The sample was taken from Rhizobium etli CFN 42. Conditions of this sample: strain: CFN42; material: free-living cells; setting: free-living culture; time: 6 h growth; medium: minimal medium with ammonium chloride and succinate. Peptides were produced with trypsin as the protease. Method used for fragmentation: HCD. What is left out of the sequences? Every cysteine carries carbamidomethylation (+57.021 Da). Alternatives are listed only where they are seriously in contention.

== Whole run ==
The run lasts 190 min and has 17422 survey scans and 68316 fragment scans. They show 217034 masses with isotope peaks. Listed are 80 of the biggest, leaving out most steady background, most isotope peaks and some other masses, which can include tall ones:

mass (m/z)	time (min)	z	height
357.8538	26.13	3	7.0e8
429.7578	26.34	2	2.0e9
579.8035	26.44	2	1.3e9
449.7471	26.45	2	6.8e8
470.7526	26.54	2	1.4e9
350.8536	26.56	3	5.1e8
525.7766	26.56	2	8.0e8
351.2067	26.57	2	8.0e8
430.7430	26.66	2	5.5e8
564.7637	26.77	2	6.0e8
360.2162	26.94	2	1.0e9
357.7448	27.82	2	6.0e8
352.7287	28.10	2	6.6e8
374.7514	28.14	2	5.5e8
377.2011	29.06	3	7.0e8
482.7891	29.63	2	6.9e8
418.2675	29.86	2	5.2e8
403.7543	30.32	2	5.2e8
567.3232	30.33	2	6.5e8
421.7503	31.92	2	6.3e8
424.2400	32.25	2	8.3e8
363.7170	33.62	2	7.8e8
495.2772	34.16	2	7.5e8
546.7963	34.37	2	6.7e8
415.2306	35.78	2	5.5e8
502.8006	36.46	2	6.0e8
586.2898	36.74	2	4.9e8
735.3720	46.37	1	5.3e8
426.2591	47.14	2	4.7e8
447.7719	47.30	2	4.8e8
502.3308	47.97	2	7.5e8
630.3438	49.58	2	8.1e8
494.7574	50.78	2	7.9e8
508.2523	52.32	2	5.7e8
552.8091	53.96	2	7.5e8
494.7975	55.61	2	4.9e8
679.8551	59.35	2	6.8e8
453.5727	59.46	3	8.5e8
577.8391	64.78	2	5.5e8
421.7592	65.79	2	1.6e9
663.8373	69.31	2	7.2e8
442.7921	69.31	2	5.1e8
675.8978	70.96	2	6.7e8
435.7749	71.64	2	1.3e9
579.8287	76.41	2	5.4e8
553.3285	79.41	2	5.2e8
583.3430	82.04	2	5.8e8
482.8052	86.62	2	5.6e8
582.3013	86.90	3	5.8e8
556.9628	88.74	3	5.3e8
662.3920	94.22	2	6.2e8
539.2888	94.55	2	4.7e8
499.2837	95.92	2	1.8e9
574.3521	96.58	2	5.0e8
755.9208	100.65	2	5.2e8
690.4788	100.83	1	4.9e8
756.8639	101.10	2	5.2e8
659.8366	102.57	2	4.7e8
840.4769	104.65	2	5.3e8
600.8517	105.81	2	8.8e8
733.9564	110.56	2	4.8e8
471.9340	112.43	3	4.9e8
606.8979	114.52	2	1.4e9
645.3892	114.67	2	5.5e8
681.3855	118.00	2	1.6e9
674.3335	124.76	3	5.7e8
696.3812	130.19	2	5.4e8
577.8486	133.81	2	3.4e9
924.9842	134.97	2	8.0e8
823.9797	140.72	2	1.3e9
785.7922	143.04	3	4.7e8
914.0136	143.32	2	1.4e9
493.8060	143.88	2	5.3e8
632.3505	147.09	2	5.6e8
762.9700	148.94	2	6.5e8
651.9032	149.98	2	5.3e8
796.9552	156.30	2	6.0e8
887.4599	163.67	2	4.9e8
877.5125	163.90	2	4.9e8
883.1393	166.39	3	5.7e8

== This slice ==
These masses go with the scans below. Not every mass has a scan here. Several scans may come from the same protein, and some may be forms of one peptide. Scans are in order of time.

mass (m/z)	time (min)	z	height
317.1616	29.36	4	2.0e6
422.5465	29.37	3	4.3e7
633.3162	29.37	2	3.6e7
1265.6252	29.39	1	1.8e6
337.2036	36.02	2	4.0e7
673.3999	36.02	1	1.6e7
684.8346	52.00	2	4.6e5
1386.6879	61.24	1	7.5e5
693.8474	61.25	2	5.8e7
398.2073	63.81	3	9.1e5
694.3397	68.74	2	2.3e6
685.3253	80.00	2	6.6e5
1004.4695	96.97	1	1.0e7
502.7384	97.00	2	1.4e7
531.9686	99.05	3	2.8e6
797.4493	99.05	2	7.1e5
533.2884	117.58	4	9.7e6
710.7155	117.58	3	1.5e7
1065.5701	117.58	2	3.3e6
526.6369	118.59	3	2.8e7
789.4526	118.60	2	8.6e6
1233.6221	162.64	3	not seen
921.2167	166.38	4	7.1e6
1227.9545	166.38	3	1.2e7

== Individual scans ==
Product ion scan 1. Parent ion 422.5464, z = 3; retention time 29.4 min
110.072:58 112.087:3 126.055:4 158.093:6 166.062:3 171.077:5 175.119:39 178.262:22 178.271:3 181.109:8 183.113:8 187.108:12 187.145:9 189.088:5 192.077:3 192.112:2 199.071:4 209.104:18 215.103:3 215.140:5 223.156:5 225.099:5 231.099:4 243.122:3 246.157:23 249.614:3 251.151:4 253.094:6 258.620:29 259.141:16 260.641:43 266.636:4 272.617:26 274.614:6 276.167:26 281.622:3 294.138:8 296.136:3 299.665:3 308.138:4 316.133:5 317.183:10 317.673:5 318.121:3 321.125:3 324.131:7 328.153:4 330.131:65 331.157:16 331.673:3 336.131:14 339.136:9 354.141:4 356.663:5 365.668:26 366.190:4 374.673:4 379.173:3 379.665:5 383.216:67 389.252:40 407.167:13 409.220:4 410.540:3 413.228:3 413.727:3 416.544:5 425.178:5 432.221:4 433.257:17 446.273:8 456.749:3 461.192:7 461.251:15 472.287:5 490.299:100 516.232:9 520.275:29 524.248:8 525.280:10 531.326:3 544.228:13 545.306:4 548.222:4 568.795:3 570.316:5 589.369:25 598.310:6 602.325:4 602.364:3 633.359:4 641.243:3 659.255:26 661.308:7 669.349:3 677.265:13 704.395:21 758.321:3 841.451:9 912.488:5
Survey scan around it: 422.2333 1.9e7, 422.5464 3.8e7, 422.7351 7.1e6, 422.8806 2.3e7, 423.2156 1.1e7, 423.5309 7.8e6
Fragment assignments: 110.072 immonium H | 112.087 immonium R-NH3 | 158.093 y_1-NH3 | 175.119 y_1 | 181.109 internal HA-CO | 187.108 internal DV-CO | 187.145 internal TI-CO | 189.088 a_2 | 199.071 b_2-H2O | 209.104 internal HA | 215.103 internal DV | 215.140 internal TI | 225.099 internal SH | 253.094 internal HD | 259.141 y_2-NH3 | 272.617 b_5-H2O 2+ | 276.167 y_2 | 281.622 b_5 2+ | 296.136 internal SHA | 324.131 internal AHD | 330.131 b_6-H2O 2+ | 336.131 b_3-H2O | 339.136 b_6 2+ | 354.141 b_3 | 379.665 b_7-H2O 2+ | 389.252 y_3 | 407.167 b_4-H2O | 416.544 parent-H2O 3+ | 425.178 b_4 | 456.749 y_8 2+ | 461.192 internal HAHD | 472.287 y_4-H2O | 490.299 y_4 | 525.280 y_9 2+ | 544.228 b_5-H2O | 568.795 y_10 2+ | 589.369 y_5 | 659.255 b_6-H2O | 677.265 b_6 | 704.395 y_6 | 758.321 b_7-H2O | 841.451 y_7 | 912.488 y_8
Candidate sequences:
* ESHAHDVTITR, 0.99
Source protein: Inosine-5'-monophosphate dehydrogenase (guaB, Q2KC31)

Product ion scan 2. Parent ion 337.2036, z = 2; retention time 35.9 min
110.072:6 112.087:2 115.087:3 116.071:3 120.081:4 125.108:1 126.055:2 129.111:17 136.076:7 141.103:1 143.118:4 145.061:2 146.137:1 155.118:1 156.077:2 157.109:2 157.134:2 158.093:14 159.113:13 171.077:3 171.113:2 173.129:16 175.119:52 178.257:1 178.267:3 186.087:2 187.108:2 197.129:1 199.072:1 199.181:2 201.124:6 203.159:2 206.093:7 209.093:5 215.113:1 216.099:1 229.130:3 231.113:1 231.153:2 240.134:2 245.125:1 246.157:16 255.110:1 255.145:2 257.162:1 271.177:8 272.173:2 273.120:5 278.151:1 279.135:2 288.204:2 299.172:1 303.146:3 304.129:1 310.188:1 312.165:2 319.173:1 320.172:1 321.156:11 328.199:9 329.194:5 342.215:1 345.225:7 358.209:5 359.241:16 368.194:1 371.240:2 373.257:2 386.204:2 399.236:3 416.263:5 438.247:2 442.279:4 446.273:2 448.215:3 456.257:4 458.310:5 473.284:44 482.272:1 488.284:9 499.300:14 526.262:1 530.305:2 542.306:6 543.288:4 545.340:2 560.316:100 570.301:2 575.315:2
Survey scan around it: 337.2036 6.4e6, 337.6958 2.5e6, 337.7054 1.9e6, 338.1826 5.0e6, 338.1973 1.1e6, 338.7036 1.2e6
Fragment assignments: 112.087 immonium R-NH3 | 143.118 internal GL-CO | 145.061 internal SG | 157.109 y_1-H2O | 158.093 y_1-NH3 | 171.113 internal GL | 173.129 a_2 | 175.119 y_1 | 186.087 internal GAG | 201.124 b_2 | 216.099 internal SGA | 240.134 b_3-H2O | 271.177 y_2-NH3 | 273.120 internal SGAG | 288.204 y_2 | 299.172 internal GAGL | 328.199 parent-H2O 2+ | 345.225 y_3 | 358.209 a_5 | 368.194 b_5-H2O | 386.204 b_5 | 399.236 y_4-NH3 | 416.263 y_4 | 456.257 y_5-NH3 | 473.284 y_5 | 542.306 y_6-H2O | 543.288 y_6-NH3 | 560.316 y_6
Candidate sequences:
* ISGAGLR, 0.95
Source protein: Inosine-5'-monophosphate dehydrogenase (guaB, Q2KC31)

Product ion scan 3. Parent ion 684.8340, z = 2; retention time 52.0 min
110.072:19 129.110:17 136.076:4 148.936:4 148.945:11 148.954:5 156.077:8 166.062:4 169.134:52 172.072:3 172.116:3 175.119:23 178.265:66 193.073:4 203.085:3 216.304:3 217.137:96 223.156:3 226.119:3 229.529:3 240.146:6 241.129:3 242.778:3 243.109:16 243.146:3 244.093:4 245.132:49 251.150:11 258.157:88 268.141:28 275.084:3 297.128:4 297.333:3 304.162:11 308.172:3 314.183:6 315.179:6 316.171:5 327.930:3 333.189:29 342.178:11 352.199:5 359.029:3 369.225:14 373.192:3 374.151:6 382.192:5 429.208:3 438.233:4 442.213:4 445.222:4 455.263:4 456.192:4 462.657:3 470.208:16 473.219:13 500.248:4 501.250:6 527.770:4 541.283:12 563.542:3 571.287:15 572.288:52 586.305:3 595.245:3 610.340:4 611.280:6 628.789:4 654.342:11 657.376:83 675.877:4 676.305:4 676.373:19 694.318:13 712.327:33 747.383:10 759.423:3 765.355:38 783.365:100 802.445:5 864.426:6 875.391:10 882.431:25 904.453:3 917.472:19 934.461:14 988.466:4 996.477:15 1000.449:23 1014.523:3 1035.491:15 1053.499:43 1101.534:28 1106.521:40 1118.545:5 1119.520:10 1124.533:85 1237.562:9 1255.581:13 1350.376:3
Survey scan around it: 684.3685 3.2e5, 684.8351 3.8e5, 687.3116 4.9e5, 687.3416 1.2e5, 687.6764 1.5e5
Fragment assignments: 136.076 immonium Y | 172.072 internal GN | 175.119 y_1 | 203.085 internal MA | 217.137 a_2 | 243.109 internal AGN | 245.132 b_2 | 258.157 y_2-H2O | 315.179 y_3-H2O | 316.171 b_3 | 333.189 y_3 | 342.178 internal AGNV | 373.192 b_4 | 374.151 internal MAGN | 470.208 b_5-NH3 | 586.305 b_6 | 611.280 y_5 | 694.318 y_6-H2O | 712.327 y_6 | 765.355 y_7-H2O | 783.365 y_7 | 864.426 y_8-H2O | 882.431 y_8 | 996.477 y_9 | 1035.491 y_10-H2O | 1053.499 y_10 | 1106.521 y_11-H2O | 1124.533 y_11 | 1237.562 y_12-H2O | 1255.581 y_12
Candidate sequences:
* IMAGNVATYDGTR, 0.99
Source protein: Inosine-5'-monophosphate dehydrogenase (guaB, Q2KC31)

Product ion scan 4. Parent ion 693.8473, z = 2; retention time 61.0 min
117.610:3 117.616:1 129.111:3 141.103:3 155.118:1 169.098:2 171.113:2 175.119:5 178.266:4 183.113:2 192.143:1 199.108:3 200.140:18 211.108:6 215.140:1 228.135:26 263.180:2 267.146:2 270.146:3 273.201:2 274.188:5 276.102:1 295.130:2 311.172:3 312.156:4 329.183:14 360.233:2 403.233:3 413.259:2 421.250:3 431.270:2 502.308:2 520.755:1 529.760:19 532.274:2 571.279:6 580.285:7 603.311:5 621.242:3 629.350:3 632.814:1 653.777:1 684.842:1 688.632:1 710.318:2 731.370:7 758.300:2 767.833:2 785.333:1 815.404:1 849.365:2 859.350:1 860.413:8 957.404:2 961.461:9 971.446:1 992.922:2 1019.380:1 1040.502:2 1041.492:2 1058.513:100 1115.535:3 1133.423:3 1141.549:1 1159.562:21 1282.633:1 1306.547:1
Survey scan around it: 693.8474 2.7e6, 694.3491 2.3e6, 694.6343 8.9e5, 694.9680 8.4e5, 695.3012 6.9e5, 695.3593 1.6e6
Fragment assignments: 171.113 internal TP-CO | 175.119 y_1 | 199.108 internal TP | 200.140 a_2 | 211.108 b_2-NH3 | 215.140 internal LT | 228.135 b_2 | 274.188 y_2 | 311.172 b_3-H2O | 312.156 b_3-NH3 | 329.183 b_3 | 403.233 y_3 | 520.755 y_9-H2O 2+ | 529.760 y_9 2+ | 532.274 y_4 | 571.279 y_10-H2O 2+ | 580.285 y_10 2+ | 603.311 y_5 | 684.842 parent-H2O 2+ | 731.370 y_6 | 860.413 y_7 | 961.461 y_8 | 1040.502 y_9-H2O | 1041.492 y_9-NH3 | 1058.513 y_9 | 1141.549 y_10-H2O | 1159.562 y_10
Candidate sequences:
* NLTPTEQAEEVR, 0.99
Source protein: Inosine-5'-monophosphate dehydrogenase (guaB, Q2KC31)

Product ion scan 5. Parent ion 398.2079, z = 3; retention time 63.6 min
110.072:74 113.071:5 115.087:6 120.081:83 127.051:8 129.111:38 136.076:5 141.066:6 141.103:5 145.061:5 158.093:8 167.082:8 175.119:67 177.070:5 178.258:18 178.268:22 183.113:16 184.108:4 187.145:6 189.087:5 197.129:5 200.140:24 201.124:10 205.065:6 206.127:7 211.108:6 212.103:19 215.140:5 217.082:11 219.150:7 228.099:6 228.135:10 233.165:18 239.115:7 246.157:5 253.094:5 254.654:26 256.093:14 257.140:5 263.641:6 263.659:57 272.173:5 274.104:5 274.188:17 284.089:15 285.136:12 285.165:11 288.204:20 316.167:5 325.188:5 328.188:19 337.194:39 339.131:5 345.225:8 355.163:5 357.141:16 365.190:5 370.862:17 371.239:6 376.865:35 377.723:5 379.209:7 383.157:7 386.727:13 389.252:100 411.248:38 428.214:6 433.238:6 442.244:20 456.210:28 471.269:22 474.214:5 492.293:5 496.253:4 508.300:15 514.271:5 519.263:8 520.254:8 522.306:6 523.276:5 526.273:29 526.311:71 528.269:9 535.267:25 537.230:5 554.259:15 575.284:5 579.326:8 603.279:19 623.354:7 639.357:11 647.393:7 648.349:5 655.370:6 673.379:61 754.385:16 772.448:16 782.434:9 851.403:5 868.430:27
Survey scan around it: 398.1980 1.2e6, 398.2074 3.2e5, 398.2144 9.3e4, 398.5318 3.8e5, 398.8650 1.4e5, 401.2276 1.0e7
Fragment assignments: no ion series assigned
Candidate sequences: unidentified

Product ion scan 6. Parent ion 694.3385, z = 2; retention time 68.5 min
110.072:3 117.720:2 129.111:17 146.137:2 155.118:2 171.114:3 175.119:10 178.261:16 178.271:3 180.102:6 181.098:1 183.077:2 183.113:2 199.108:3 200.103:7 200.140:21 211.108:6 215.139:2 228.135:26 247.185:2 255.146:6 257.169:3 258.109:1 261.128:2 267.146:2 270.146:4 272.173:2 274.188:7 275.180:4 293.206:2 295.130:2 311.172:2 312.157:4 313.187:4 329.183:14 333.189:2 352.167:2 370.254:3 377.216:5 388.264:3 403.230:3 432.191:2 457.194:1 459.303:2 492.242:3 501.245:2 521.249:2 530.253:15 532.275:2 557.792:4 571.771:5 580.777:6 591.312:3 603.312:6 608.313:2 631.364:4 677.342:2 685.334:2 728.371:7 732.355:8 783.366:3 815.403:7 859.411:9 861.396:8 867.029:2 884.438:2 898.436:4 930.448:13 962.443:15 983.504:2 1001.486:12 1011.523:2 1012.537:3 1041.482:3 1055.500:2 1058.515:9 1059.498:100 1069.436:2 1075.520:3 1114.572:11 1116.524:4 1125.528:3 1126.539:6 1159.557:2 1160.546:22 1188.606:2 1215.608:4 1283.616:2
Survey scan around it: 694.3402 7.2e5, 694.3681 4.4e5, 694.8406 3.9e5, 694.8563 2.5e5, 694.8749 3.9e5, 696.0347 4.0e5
Compared with scan 4, the neutral mass is about 0.98 Da heavier. The peaks in common include scan 4's b_2, b_3, y_1, y_2, y_3, y_4 and y_5. Shifted by that mass, divided by the ion's charge: scan 4's y_6 to 732.355, y_7 to 861.396, y_8 to 962.443, y_9 to 1059.498, y_9 2+ to 530.253.
Fragment assignments: 171.114 internal TP-CO | 175.119 y_1 | 181.098 internal TP-H2O | 199.108 internal TP | 200.140 a_2 | 211.108 b_2-NH3 | 215.139 internal LT | 228.135 b_2 | 274.188 y_2 | 311.172 b_3-H2O | 312.157 b_3-NH3 | 329.183 b_3 | 403.230 y_3 | 457.194 internal PTEQ(+0.98) | 521.249 y_9-H2O 2+ | 530.253 y_9 2+ | 532.275 y_4 | 571.771 y_10-H2O 2+ | 580.777 y_10 2+ | 603.312 y_5 | 685.334 parent-H2O 2+ | 732.355 y_6 | 861.396 y_7 | 962.443 y_8 | 1041.482 y_9-H2O | 1059.498 y_9 | 1160.546 y_10
Candidate sequences:
* NLTPTEQ(+0.98)AEEVR, 0.99
Source protein: Inosine-5'-monophosphate dehydrogenase (guaB, Q2KC31)

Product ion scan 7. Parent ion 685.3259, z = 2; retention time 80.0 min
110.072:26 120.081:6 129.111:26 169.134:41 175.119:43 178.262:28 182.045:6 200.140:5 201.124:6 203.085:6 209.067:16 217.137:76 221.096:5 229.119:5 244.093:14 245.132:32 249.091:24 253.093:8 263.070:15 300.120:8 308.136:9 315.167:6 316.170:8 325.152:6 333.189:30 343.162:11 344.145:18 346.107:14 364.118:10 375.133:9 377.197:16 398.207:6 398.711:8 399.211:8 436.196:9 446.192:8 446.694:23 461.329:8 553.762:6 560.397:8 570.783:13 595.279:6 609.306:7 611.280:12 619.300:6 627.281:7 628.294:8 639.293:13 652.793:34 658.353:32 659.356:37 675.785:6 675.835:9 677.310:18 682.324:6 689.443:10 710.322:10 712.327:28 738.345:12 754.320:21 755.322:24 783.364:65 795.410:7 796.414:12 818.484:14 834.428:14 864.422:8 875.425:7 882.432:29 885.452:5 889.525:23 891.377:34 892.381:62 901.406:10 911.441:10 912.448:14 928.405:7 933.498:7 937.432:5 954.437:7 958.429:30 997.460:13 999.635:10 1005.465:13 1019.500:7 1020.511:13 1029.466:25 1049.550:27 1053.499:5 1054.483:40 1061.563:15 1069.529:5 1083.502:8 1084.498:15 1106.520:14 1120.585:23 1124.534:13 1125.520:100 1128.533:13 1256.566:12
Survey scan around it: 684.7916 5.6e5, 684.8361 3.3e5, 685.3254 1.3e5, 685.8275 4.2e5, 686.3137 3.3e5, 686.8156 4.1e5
Against scan 3, this peptide measures about 0.98 Da heavier. The peaks in common include that scan's b_2, b_3, y_1, y_3, y_5, y_6, y_7 and y_8. Shifted by that mass: that scan's y_9 to 997.460, y_10 to 1054.483, y_11 to 1125.520, y_12 to 1256.566.
Fragment assignments: 175.119 y_1 | 217.137 a_2 | 244.093 internal AGN(+0.98) | 245.132 b_2 | 316.170 b_3 | 333.189 y_3 | 343.162 internal AGN(+0.98)V | 375.133 internal MAGN(+0.98) | 611.280 y_5 | 712.327 y_6 | 783.364 y_7 | 864.422 y_8-H2O | 882.432 y_8 | 997.460 y_9 | 1054.483 y_10 | 1125.520 y_11 | 1256.566 y_12
Candidate sequences:
* IMAGN(+0.98)VATYDGTR, 0.99
Source protein: Inosine-5'-monophosphate dehydrogenase (guaB, Q2KC31)

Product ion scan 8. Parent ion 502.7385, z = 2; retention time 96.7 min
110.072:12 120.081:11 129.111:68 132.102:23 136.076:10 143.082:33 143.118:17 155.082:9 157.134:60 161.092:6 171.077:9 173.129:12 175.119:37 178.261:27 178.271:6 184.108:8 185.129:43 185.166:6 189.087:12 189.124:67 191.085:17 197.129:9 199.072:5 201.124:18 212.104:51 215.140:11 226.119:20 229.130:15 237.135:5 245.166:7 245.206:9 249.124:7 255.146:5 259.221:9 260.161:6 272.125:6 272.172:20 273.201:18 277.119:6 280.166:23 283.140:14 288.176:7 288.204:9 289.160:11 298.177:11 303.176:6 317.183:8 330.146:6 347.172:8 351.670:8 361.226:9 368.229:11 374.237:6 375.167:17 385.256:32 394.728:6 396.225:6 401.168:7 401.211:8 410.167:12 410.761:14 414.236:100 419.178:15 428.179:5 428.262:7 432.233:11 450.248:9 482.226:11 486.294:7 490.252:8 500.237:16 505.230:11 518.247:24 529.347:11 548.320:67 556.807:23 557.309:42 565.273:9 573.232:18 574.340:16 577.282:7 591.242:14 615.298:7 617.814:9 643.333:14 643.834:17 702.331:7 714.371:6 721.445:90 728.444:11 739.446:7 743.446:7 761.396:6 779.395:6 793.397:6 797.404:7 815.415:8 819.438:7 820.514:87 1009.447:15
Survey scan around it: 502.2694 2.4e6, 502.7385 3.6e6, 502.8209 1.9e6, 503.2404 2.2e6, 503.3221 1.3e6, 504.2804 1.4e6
Fragment assignments: 132.102 y_1 | 136.076 immonium Y | 189.087 a_2 | 189.124 y_2 | 199.072 b_2-H2O | 260.161 y_3 | 317.183 y_4 | 410.167 b_4-H2O | 414.236 y_5 | 428.179 b_4 | 573.232 b_5-H2O | 591.242 b_5
Candidate sequences:
* ESPNYPGAGL, 0.99
Source protein: Inosine-5'-monophosphate dehydrogenase (guaB, Q2KC31)
Probably mixed in: TSTEVPVTVA (2+, m/z 502.27): 419.178 b_4 | 486.294 y_5 | 518.247 b_5 | 615.298 b_6 | 714.371 b_7 | 815.415 b_8

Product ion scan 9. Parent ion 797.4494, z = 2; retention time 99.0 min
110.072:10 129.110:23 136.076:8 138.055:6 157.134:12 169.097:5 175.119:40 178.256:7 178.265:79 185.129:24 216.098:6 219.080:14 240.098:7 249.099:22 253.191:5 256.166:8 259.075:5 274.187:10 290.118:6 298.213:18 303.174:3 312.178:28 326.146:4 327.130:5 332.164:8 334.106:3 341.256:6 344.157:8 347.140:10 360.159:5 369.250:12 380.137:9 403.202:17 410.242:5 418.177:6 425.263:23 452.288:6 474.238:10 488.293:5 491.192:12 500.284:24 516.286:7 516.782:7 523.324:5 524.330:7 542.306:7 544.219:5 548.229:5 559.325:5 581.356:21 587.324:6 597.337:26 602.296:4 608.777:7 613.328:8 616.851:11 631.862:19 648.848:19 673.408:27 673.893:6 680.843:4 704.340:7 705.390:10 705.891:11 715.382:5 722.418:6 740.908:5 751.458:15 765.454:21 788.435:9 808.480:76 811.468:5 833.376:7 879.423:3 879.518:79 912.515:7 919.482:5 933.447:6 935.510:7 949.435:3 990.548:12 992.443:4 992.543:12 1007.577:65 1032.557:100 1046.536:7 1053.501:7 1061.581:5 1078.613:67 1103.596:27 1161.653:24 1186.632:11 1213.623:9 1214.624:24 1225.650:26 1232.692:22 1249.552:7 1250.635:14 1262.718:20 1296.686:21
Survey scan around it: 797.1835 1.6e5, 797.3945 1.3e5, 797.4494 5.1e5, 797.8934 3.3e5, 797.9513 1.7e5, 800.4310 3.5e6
Fragment assignments: 110.072 immonium H | 157.134 a_2 | 175.119 y_1 | 185.129 b_2 | 219.080 internal AM(+15.99) | 256.166 internal AIA | 290.118 internal AM(+15.99)A | 298.213 b_3 | 312.178 y_2 | 332.164 internal IAM(+15.99) | 341.256 a_4 | 347.140 internal M(+15.99)AQ | 369.250 b_4 | 403.202 internal AIAM(+15.99) | 418.177 internal AM(+15.99)AQ | 425.263 y_3 | 452.288 b_5-CH4SO | 488.293 a_5 | 516.286 b_5 | 523.324 b_6-CH4SO | 524.330 y_4 | 559.325 a_6 | 581.356 y_5 | 587.324 b_6 | 613.328 y_12 2+ | 616.851 y_13-CH4SO 2+ | 648.848 y_13 2+ | 705.390 y_14 2+ | 705.891 y_14 2+ iso1 | 715.382 b_7 | 722.418 b_8-CH4SO | 740.908 y_15 2+ | 751.458 y_7 | 765.454 parent-CH4SO 2+ | 808.480 y_8 | 879.518 y_9 | 990.548 y_10-NH3 | 1007.577 y_10 | 1061.581 y_11-NH3 | 1078.613 y_11 | 1161.653 y_12-CH4SO | 1225.650 y_12 | 1232.692 y_13-CH4SO | 1296.686 y_13
Candidate sequences:
* LAIAM(+15.99)AQAGGLGVIHR, 0.99
Source protein: Inosine-5'-monophosphate dehydrogenase (guaB, Q2KC31)

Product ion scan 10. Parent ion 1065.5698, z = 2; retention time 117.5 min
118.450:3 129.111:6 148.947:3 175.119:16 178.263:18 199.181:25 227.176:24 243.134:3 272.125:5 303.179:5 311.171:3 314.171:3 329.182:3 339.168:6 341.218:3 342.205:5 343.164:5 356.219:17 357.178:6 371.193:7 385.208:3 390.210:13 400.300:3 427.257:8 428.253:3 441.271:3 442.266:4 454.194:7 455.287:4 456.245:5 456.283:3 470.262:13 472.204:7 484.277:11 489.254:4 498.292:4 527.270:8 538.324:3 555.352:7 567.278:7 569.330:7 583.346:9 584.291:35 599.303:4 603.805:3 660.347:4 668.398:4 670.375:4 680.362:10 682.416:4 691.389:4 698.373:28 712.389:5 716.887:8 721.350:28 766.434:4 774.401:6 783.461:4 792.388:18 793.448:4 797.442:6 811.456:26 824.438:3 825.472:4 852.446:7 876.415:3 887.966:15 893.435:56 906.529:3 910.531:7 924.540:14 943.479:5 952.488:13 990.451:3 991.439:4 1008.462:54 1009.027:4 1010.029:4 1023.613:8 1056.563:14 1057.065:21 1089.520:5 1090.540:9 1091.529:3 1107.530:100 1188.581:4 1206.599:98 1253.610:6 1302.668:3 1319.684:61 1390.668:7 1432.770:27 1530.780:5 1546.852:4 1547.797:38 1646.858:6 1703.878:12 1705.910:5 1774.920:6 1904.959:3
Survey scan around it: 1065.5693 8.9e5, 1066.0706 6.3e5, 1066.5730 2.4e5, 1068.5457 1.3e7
Fragment assignments: 175.119 y_1 | 199.181 a_2 | 227.176 b_2 | 243.134 internal IE | 272.125 internal GVD | 303.179 y_2 | 314.171 internal IEA | 342.205 internal DLL | 343.164 internal AGVD | 356.219 b_3 | 357.178 internal EAGV | 371.193 internal IEAG | 385.208 internal GVDL | 390.210 y_3 | 427.257 b_4 | 441.271 internal VDLL | 456.283 a_5 | 484.277 b_5 | 527.270 y_4 | 555.352 a_6 | 583.346 b_6 | 584.291 y_5 | 603.805 y_11 2+ | 660.347 y_12 2+ | 670.375 a_7 | 680.362 b_7-H2O | 698.373 b_7 | 716.887 y_13 2+ | 721.350 y_6 | 774.401 y_14 2+ | 783.461 a_8 | 792.388 y_7 | 793.448 b_8-H2O | 811.456 b_8 | 852.446 y_16 2+ | 876.415 y_8-NH3 | 887.966 y_17 2+ | 893.435 y_8 | 906.529 b_9-H2O | 924.540 b_9 | 943.479 y_18-H2O 2+ | 952.488 y_18 2+ | 990.451 y_9-H2O | 991.439 y_9-NH3 | 1008.462 y_9 | 1009.027 y_19 2+ | 1023.613 b_10 | 1056.563 parent-H2O 2+ | 1057.065 parent-NH3 2+ | 1089.520 y_10-H2O | 1107.530 y_10 | 1188.581 y_11-H2O | 1206.599 y_11 | 1302.668 y_12-NH3 | 1319.684 y_12 | 1432.770 y_13 | 1530.780 y_14-NH3 | 1546.852 b_15 | 1547.797 y_14 | 1646.858 y_15 | 1703.878 y_16 | 1774.920 y_17
Candidate sequences:
* LIEAGVDLLVVDTAHGHSQR, 0.99
Source protein: Inosine-5'-monophosphate dehydrogenase (guaB, Q2KC31)

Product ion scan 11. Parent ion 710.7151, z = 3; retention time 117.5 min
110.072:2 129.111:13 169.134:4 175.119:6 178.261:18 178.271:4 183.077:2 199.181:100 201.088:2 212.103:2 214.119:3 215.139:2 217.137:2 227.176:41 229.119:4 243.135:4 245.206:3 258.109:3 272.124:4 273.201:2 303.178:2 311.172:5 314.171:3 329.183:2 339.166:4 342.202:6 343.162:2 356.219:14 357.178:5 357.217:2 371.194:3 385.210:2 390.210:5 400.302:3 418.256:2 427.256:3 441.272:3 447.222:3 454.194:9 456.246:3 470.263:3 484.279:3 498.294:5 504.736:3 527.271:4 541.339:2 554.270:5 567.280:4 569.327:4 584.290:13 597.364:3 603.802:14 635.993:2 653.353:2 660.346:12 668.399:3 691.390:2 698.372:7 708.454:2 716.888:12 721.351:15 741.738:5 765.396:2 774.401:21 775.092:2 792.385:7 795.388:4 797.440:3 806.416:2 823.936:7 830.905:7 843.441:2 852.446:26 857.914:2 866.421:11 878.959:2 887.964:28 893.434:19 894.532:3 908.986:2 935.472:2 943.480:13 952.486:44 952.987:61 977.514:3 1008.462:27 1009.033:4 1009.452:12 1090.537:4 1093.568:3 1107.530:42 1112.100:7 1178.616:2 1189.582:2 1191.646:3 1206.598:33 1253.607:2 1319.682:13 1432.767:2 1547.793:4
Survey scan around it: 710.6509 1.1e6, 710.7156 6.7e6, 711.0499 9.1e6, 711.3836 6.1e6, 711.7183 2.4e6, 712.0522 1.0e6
The same neutral mass as scan 10, at another charge and at about the same time. Recurring here: scan 10's y_13, y_13 2+, y_14, y_14 2+, y_16 2+, y_17 2+, y_18 2+ and y_19 2+.
Fragment assignments: 110.072 immonium H | 175.119 y_1 | 183.077 internal EA-H2O | 199.181 a_2 | 201.088 internal EA | 215.139 internal IE-CO | 227.176 b_2 | 229.119 internal DL | 243.135 internal IE | 258.109 internal EAG | 272.124 internal GVD | 303.178 y_2 | 314.171 internal IEA | 342.202 internal DLL | 343.162 internal AGVD | 356.219 b_3 | 357.178 internal EAGV | 371.194 internal IEAG | 385.210 internal GVDL | 390.210 y_3 | 427.256 b_4 | 441.272 internal VDLL | 447.222 y_8 2+ | 484.279 b_5 | 504.736 y_9 2+ | 527.271 y_4 | 554.270 y_10 2+ | 584.290 y_5 | 603.802 y_11 2+ | 660.346 y_12 2+ | 698.372 b_7 | 716.888 y_13 2+ | 721.351 y_6 | 765.396 y_14-H2O 2+ | 774.401 y_14 2+ | 792.385 y_7 | 823.936 y_15 2+ | 843.441 y_16-H2O 2+ | 852.446 y_16 2+ | 878.959 y_17-H2O 2+ | 887.964 y_17 2+ | 893.434 y_8 | 943.480 y_18-H2O 2+ | 952.486 y_18 2+ | 952.987 y_18 2+ iso1 | 1008.462 y_9 | 1009.033 y_19 2+ | 1107.530 y_10 | 1189.582 y_11-NH3 | 1206.598 y_11 | 1319.682 y_12 | 1432.767 y_13 | 1547.793 y_14
Candidate sequences:
* LIEAGVDLLVVDTAHGHSQR, 0.99
Source protein: Inosine-5'-monophosphate dehydrogenase (guaB, Q2KC31)

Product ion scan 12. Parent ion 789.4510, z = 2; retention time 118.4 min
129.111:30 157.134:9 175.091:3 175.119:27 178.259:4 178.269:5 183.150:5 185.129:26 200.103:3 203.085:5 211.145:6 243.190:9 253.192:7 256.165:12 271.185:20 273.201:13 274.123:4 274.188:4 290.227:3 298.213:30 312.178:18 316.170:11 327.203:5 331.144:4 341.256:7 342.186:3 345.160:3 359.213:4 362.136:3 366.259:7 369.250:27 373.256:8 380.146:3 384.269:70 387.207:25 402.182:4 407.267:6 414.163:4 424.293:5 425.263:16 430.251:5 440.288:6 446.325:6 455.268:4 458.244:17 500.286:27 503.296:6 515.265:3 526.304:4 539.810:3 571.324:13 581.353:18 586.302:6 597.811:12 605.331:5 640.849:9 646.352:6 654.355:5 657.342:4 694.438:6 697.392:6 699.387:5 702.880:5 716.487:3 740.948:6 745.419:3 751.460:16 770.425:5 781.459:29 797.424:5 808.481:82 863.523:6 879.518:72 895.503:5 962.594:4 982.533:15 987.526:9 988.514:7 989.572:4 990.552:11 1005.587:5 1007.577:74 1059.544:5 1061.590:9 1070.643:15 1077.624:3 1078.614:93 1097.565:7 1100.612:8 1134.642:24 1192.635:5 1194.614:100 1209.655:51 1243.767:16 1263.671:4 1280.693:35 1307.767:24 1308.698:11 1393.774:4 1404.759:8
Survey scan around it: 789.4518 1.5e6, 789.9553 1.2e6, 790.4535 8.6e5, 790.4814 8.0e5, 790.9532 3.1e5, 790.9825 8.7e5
Against scan 9, this peptide measures about 16.00 Da lighter. The peaks in common include that scan's y_2, y_3, y_5, y_7, y_8, y_9, y_10 and y_11. Shifted by that mass, divided by the ion's charge: that scan's b_5 to 500.286, b_6 to 571.324, b_7 to 699.387, y_12 to 1209.655, y_12 2+ to 605.331.
Fragment assignments: 157.134 a_2 | 175.091 internal AM-CO | 175.119 y_1 | 185.129 b_2 | 200.103 internal AQ | 203.085 internal AM | 256.165 internal AIA | 274.123 internal AMA | 298.213 b_3 | 312.178 y_2 | 316.170 internal IAM | 327.203 internal GLGV | 331.144 internal MAQ | 341.256 a_4 | 369.250 b_4 | 387.207 internal AIAM | 402.182 internal AMAQ | 425.263 y_3 | 500.286 b_5 | 539.810 y_11 2+ | 571.324 b_6 | 581.353 y_5 | 605.331 y_12 2+ | 640.849 y_13 2+ | 694.438 y_6 | 697.392 y_14 2+ | 699.387 b_7 | 751.460 y_7 | 770.425 b_8 | 808.481 y_8 | 879.518 y_9 | 990.552 y_10-NH3 | 1007.577 y_10 | 1061.590 y_11-NH3 | 1078.614 y_11 | 1192.635 y_12-NH3 | 1209.655 y_12 | 1263.671 y_13-NH3 | 1280.693 y_13 | 1393.774 y_14
Candidate sequences:
* LAIAMAQAGGLGVIHR, 0.99
Source protein: Inosine-5'-monophosphate dehydrogenase (guaB, Q2KC31)

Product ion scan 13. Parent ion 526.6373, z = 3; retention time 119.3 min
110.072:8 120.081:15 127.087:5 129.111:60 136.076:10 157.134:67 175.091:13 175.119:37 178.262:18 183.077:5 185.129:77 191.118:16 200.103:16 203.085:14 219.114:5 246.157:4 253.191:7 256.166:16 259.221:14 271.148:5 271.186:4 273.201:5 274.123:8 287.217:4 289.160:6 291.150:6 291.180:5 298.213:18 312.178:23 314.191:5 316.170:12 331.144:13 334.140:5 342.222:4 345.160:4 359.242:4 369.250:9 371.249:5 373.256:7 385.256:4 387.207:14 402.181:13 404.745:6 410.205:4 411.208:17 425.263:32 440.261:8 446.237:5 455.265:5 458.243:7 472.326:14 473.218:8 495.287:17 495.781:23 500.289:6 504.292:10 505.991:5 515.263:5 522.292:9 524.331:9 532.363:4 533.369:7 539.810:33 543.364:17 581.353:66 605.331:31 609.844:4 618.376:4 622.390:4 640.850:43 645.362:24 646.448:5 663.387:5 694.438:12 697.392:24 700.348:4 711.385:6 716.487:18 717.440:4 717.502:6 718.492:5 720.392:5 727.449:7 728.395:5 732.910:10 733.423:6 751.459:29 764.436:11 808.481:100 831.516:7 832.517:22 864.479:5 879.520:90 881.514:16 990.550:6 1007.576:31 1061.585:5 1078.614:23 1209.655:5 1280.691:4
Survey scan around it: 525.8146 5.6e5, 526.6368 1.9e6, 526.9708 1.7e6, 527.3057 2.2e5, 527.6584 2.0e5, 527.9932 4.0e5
Same neutral mass as scan 12, at another charge. Recurring here: scan 12's y_10, y_11, y_11 2+, y_12, y_12 2+, y_13, y_13 2+ and y_14 2+.
Fragment assignments: 110.072 immonium H | 157.134 a_2 | 175.091 internal AM-CO | 175.119 y_1 | 185.129 b_2 | 200.103 internal AQ | 203.085 internal AM | 256.166 internal AIA | 274.123 internal AMA | 291.180 y_5 2+ | 298.213 b_3 | 312.178 y_2 | 316.170 internal IAM | 331.144 internal MAQ | 369.250 b_4 | 387.207 internal AIAM | 402.181 internal AMAQ | 404.745 y_8 2+ | 425.263 y_3 | 440.261 y_9 2+ | 495.781 y_10-NH3 2+ | 500.289 b_5 | 504.292 y_10 2+ | 524.331 y_4 | 539.810 y_11 2+ | 581.353 y_5 | 605.331 y_12 2+ | 640.850 y_13 2+ | 694.438 y_6 | 697.392 y_14 2+ | 732.910 y_15 2+ | 751.459 y_7 | 808.481 y_8 | 879.520 y_9 | 990.550 y_10-NH3 | 1007.576 y_10 | 1061.585 y_11-NH3 | 1078.614 y_11 | 1209.655 y_12 | 1280.691 y_13
Candidate sequences:
* LAIAMAQAGGLGVIHR, 0.99
Source protein: Inosine-5'-monophosphate dehydrogenase (guaB, Q2KC31)

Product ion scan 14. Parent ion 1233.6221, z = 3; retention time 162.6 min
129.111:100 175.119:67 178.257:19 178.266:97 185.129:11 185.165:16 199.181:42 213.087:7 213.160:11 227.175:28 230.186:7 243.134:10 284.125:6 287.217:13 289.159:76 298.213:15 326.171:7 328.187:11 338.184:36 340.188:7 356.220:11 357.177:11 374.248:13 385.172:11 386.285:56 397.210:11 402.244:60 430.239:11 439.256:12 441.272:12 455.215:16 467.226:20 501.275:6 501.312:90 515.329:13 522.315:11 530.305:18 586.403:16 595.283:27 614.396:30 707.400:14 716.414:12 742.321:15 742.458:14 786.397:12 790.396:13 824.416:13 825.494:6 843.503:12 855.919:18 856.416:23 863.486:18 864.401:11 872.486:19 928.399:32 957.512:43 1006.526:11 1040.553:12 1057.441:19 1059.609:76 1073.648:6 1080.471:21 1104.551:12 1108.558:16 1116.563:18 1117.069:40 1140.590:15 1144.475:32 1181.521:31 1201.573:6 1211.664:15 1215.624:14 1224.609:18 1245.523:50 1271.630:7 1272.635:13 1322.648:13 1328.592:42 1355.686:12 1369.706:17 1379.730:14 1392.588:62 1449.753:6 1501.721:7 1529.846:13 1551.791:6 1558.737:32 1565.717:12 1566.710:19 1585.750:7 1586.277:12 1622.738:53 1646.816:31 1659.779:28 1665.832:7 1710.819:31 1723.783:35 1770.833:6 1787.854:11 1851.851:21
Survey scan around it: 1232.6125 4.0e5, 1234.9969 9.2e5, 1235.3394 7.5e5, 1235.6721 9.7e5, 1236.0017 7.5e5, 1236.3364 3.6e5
Fragment assignments: 175.119 y_1 | 199.181 a_2 | 227.175 b_2 | 356.220 b_3 | 439.256 b_4-H2O | 786.397 y_7-NH3 | 855.919 y_16 2+ | 856.416 y_16 2+ iso1 | 957.512 y_9 | 1040.553 y_10-CH4SO | 1104.551 y_10 | 1355.686 y_13-CH4SO | 1585.750 y_30 2+ | 1646.816 y_16-CH4SO | 1710.819 y_16
Candidate sequences:
* IIETATGADALTFDDVLLQPGHSEVM(+15.99)PGQTNIATR picked at isotope +1, 0.60
Source protein: Inosine-5'-monophosphate dehydrogenase (guaB, Q2KC31), if the peptide is right

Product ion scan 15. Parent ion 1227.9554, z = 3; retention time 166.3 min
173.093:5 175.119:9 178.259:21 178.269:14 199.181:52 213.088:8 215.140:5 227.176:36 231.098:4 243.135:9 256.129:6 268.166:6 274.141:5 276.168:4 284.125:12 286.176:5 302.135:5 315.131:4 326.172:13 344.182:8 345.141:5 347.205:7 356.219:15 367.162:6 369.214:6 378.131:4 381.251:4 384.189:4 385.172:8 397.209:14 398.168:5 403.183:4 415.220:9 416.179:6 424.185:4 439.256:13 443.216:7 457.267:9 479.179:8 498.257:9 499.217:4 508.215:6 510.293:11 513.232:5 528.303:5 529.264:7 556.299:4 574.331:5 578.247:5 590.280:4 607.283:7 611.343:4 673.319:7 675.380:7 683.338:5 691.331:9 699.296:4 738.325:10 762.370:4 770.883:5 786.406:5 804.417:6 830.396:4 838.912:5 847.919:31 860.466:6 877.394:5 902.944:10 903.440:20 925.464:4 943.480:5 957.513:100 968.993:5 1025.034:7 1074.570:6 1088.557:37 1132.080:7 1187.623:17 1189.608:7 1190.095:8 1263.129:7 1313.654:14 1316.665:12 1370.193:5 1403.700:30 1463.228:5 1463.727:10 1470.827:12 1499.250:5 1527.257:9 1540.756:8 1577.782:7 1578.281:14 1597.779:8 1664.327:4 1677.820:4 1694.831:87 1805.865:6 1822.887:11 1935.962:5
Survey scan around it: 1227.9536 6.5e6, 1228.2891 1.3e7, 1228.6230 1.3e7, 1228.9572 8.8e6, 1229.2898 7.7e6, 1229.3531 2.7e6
Fragment assignments: 173.093 internal TA | 175.119 y_1 | 199.181 a_2 | 213.088 internal ET-H2O | 215.140 internal LT | 227.176 b_2 | 231.098 internal ET | 243.135 internal IE | 256.129 internal TAT-H2O | 268.166 internal ALT-H2O | 274.141 internal TAT | 276.168 y_2 | 284.125 internal ETA-H2O | 286.176 internal ALT | 302.135 internal ETA | 315.131 internal GADA | 326.172 internal IET-H2O | 344.182 internal IET | 345.141 internal TGAD | 347.205 y_3 | 356.219 b_3 | 378.131 internal FDD | 384.189 internal PGQT | 403.183 internal ETAT | 415.220 internal IETA | 439.256 b_4-H2O | 443.216 internal DDVL | 457.267 b_4 | 479.179 internal TFDD | 508.215 internal PGHSE | 510.293 b_5-H2O | 528.303 b_5 | 574.331 y_5 | 607.283 internal PGHSEV | 611.343 b_6-H2O | 675.380 y_6 | 762.370 y_14-NH3 2+ | 770.883 y_14 2+ | 786.406 y_7-NH3 | 838.912 y_16-H2O 2+ | 847.919 y_16 2+ | 860.466 y_8 | 902.944 y_17-H2O 2+ | 903.440 y_17-NH3 2+ | 925.464 b_10-H2O | 943.480 b_10 | 957.513 y_9 | 1025.034 y_19 2+ | 1074.570 y_20 2+ | 1088.557 y_10 | 1132.080 y_21 2+ | 1187.623 y_11 | 1263.129 y_23 2+ | 1313.654 y_24 2+ | 1316.665 y_12 | 1370.193 y_25 2+ | 1403.700 y_13 | 1463.228 y_27 2+ | 1463.727 y_27 2+ iso1 | 1527.257 y_29 2+ | 1540.756 y_14 | 1577.782 y_30 2+ | 1578.281 y_30 2+ iso1 | 1597.779 y_15 | 1677.820 y_16-NH3 | 1694.831 y_16 | 1805.865 y_17-NH3 | 1822.887 y_17 | 1935.962 y_18
Candidate sequences:
* IIETATGADALTFDDVLLQPGHSEVMPGQTNIATR, 0.99
Source protein: Inosine-5'-monophosphate dehydrogenase (guaB, Q2KC31)

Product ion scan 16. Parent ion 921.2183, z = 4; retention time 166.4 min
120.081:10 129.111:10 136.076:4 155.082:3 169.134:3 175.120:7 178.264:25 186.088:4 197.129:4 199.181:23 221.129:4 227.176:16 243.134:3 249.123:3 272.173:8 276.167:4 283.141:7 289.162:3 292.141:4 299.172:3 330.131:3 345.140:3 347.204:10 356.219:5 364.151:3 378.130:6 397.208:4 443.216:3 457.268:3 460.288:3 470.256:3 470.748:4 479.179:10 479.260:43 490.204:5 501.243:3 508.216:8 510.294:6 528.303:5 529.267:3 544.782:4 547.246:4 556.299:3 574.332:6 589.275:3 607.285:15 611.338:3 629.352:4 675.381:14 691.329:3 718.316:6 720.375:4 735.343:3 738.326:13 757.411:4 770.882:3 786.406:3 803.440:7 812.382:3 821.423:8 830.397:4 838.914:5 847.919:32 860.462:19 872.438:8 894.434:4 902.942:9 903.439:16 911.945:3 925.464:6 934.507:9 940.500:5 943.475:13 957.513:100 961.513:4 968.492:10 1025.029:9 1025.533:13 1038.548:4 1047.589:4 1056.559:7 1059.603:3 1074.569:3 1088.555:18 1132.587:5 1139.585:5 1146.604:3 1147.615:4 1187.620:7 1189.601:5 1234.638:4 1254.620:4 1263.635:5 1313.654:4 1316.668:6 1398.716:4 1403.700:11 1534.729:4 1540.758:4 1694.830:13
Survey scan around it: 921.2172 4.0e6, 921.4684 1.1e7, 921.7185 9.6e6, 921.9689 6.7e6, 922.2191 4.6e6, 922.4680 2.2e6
Same neutral mass as scan 15, in a different charge state and at about the same time. The peaks in common include that scan's y_13, y_14, y_14 2+, y_16, y_16 2+, y_19 2+, y_20 2+ and y_24 2+.
Fragment assignments: 120.081 immonium F | 155.082 internal PG | 175.120 y_1 | 186.088 internal GQ | 199.181 a_2 | 221.129 internal TF-CO | 227.176 b_2 | 243.134 internal IE | 249.123 internal TF | 276.167 y_2 | 283.141 internal QPG | 292.141 internal PGH | 299.172 internal NIA | 330.131 internal DDV | 345.140 internal TGAD | 347.204 y_3 | 356.219 b_3 | 364.151 internal TFD | 378.130 internal FDD | 443.216 internal DDVL | 457.268 b_4 | 460.288 y_4 | 470.256 y_9-H2O 2+ | 470.748 y_9-NH3 2+ | 479.179 internal TFDD | 479.260 y_9 2+ | 508.216 internal PGHSE | 510.294 b_5-H2O | 528.303 b_5 | 544.782 y_10 2+ | 574.332 y_5 | 607.285 internal PGHSEV | 611.338 b_6-H2O | 629.352 b_6 | 675.381 y_6 | 757.411 b_8 | 770.882 y_14 2+ | 786.406 y_7-NH3 | 803.440 y_7 | 838.914 y_16-H2O 2+ | 847.919 y_16 2+ | 860.462 y_8 | 872.438 b_9 | 902.942 y_17-H2O 2+ | 903.439 y_17-NH3 2+ | 911.945 y_17 2+ | 925.464 b_10-H2O | 943.475 b_10 | 957.513 y_9 | 968.492 y_18 2+ | 1025.029 y_19 2+ | 1025.533 y_19 2+ iso1 | 1038.548 b_11-H2O | 1056.559 b_11 | 1074.569 y_20 2+ | 1088.555 y_10 | 1187.620 y_11 | 1189.601 y_22 2+ | 1254.620 y_23-NH3 2+ | 1313.654 y_24 2+ | 1316.668 y_12 | 1403.700 y_13 | 1534.729 b_15 | 1540.758 y_14 | 1694.830 y_16
Candidate sequences:
* IIETATGADALTFDDVLLQPGHSEVMPGQTNIATR, 0.99
Source protein: Inosine-5'-monophosphate dehydrogenase (guaB, Q2KC31)

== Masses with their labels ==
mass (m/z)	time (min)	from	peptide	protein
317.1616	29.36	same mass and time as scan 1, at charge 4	ESHAHDVTITR	guaB
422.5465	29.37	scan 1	ESHAHDVTITR	guaB
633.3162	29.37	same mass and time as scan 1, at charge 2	ESHAHDVTITR	guaB
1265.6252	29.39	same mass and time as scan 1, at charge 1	ESHAHDVTITR	guaB
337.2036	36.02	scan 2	ISGAGLR	guaB
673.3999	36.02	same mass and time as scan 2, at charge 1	ISGAGLR	guaB
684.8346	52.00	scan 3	IMAGNVATYDGTR	guaB
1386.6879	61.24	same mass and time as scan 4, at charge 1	NLTPTEQAEEVR	guaB
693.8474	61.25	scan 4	NLTPTEQAEEVR	guaB
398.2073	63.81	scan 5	no label	-
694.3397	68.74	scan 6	NLTPTEQ(+0.98)AEEVR	guaB
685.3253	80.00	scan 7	IMAGN(+0.98)VATYDGTR	guaB
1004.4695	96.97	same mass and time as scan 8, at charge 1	ESPNYPGAGL	guaB
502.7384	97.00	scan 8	ESPNYPGAGL	guaB
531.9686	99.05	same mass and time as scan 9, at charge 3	LAIAM(+15.99)AQAGGLGVIHR	guaB
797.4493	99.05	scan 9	LAIAM(+15.99)AQAGGLGVIHR	guaB
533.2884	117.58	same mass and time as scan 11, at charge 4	LIEAGVDLLVVDTAHGHSQR	guaB
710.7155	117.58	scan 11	LIEAGVDLLVVDTAHGHSQR	guaB
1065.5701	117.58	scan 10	LIEAGVDLLVVDTAHGHSQR	guaB
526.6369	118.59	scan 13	LAIAMAQAGGLGVIHR	guaB
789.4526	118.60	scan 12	LAIAMAQAGGLGVIHR	guaB
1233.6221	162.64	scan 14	IIETATGADALTFDDVLLQPGHSEVM(+15.99)PGQTNIATR picked at isotope +1 (uncertain)	guaB, if the peptide is right
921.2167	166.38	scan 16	IIETATGADALTFDDVLLQPGHSEVMPGQTNIATR	guaB
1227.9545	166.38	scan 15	IIETATGADALTFDDVLLQPGHSEVMPGQTNIATR	guaB

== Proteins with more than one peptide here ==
- Scans 1, 2, 3, 4, 6, 7, 8, 9, 10, 11, 12, 13, 15 and 16: 8 peptides of Inosine-5'-monophosphate dehydrogenase (guaB, Q2KC31). These scans cover residues 4-38, 62-89, 241-260, 277-289 and 467-494 of its 494 residues. Scan 14 may belong here too.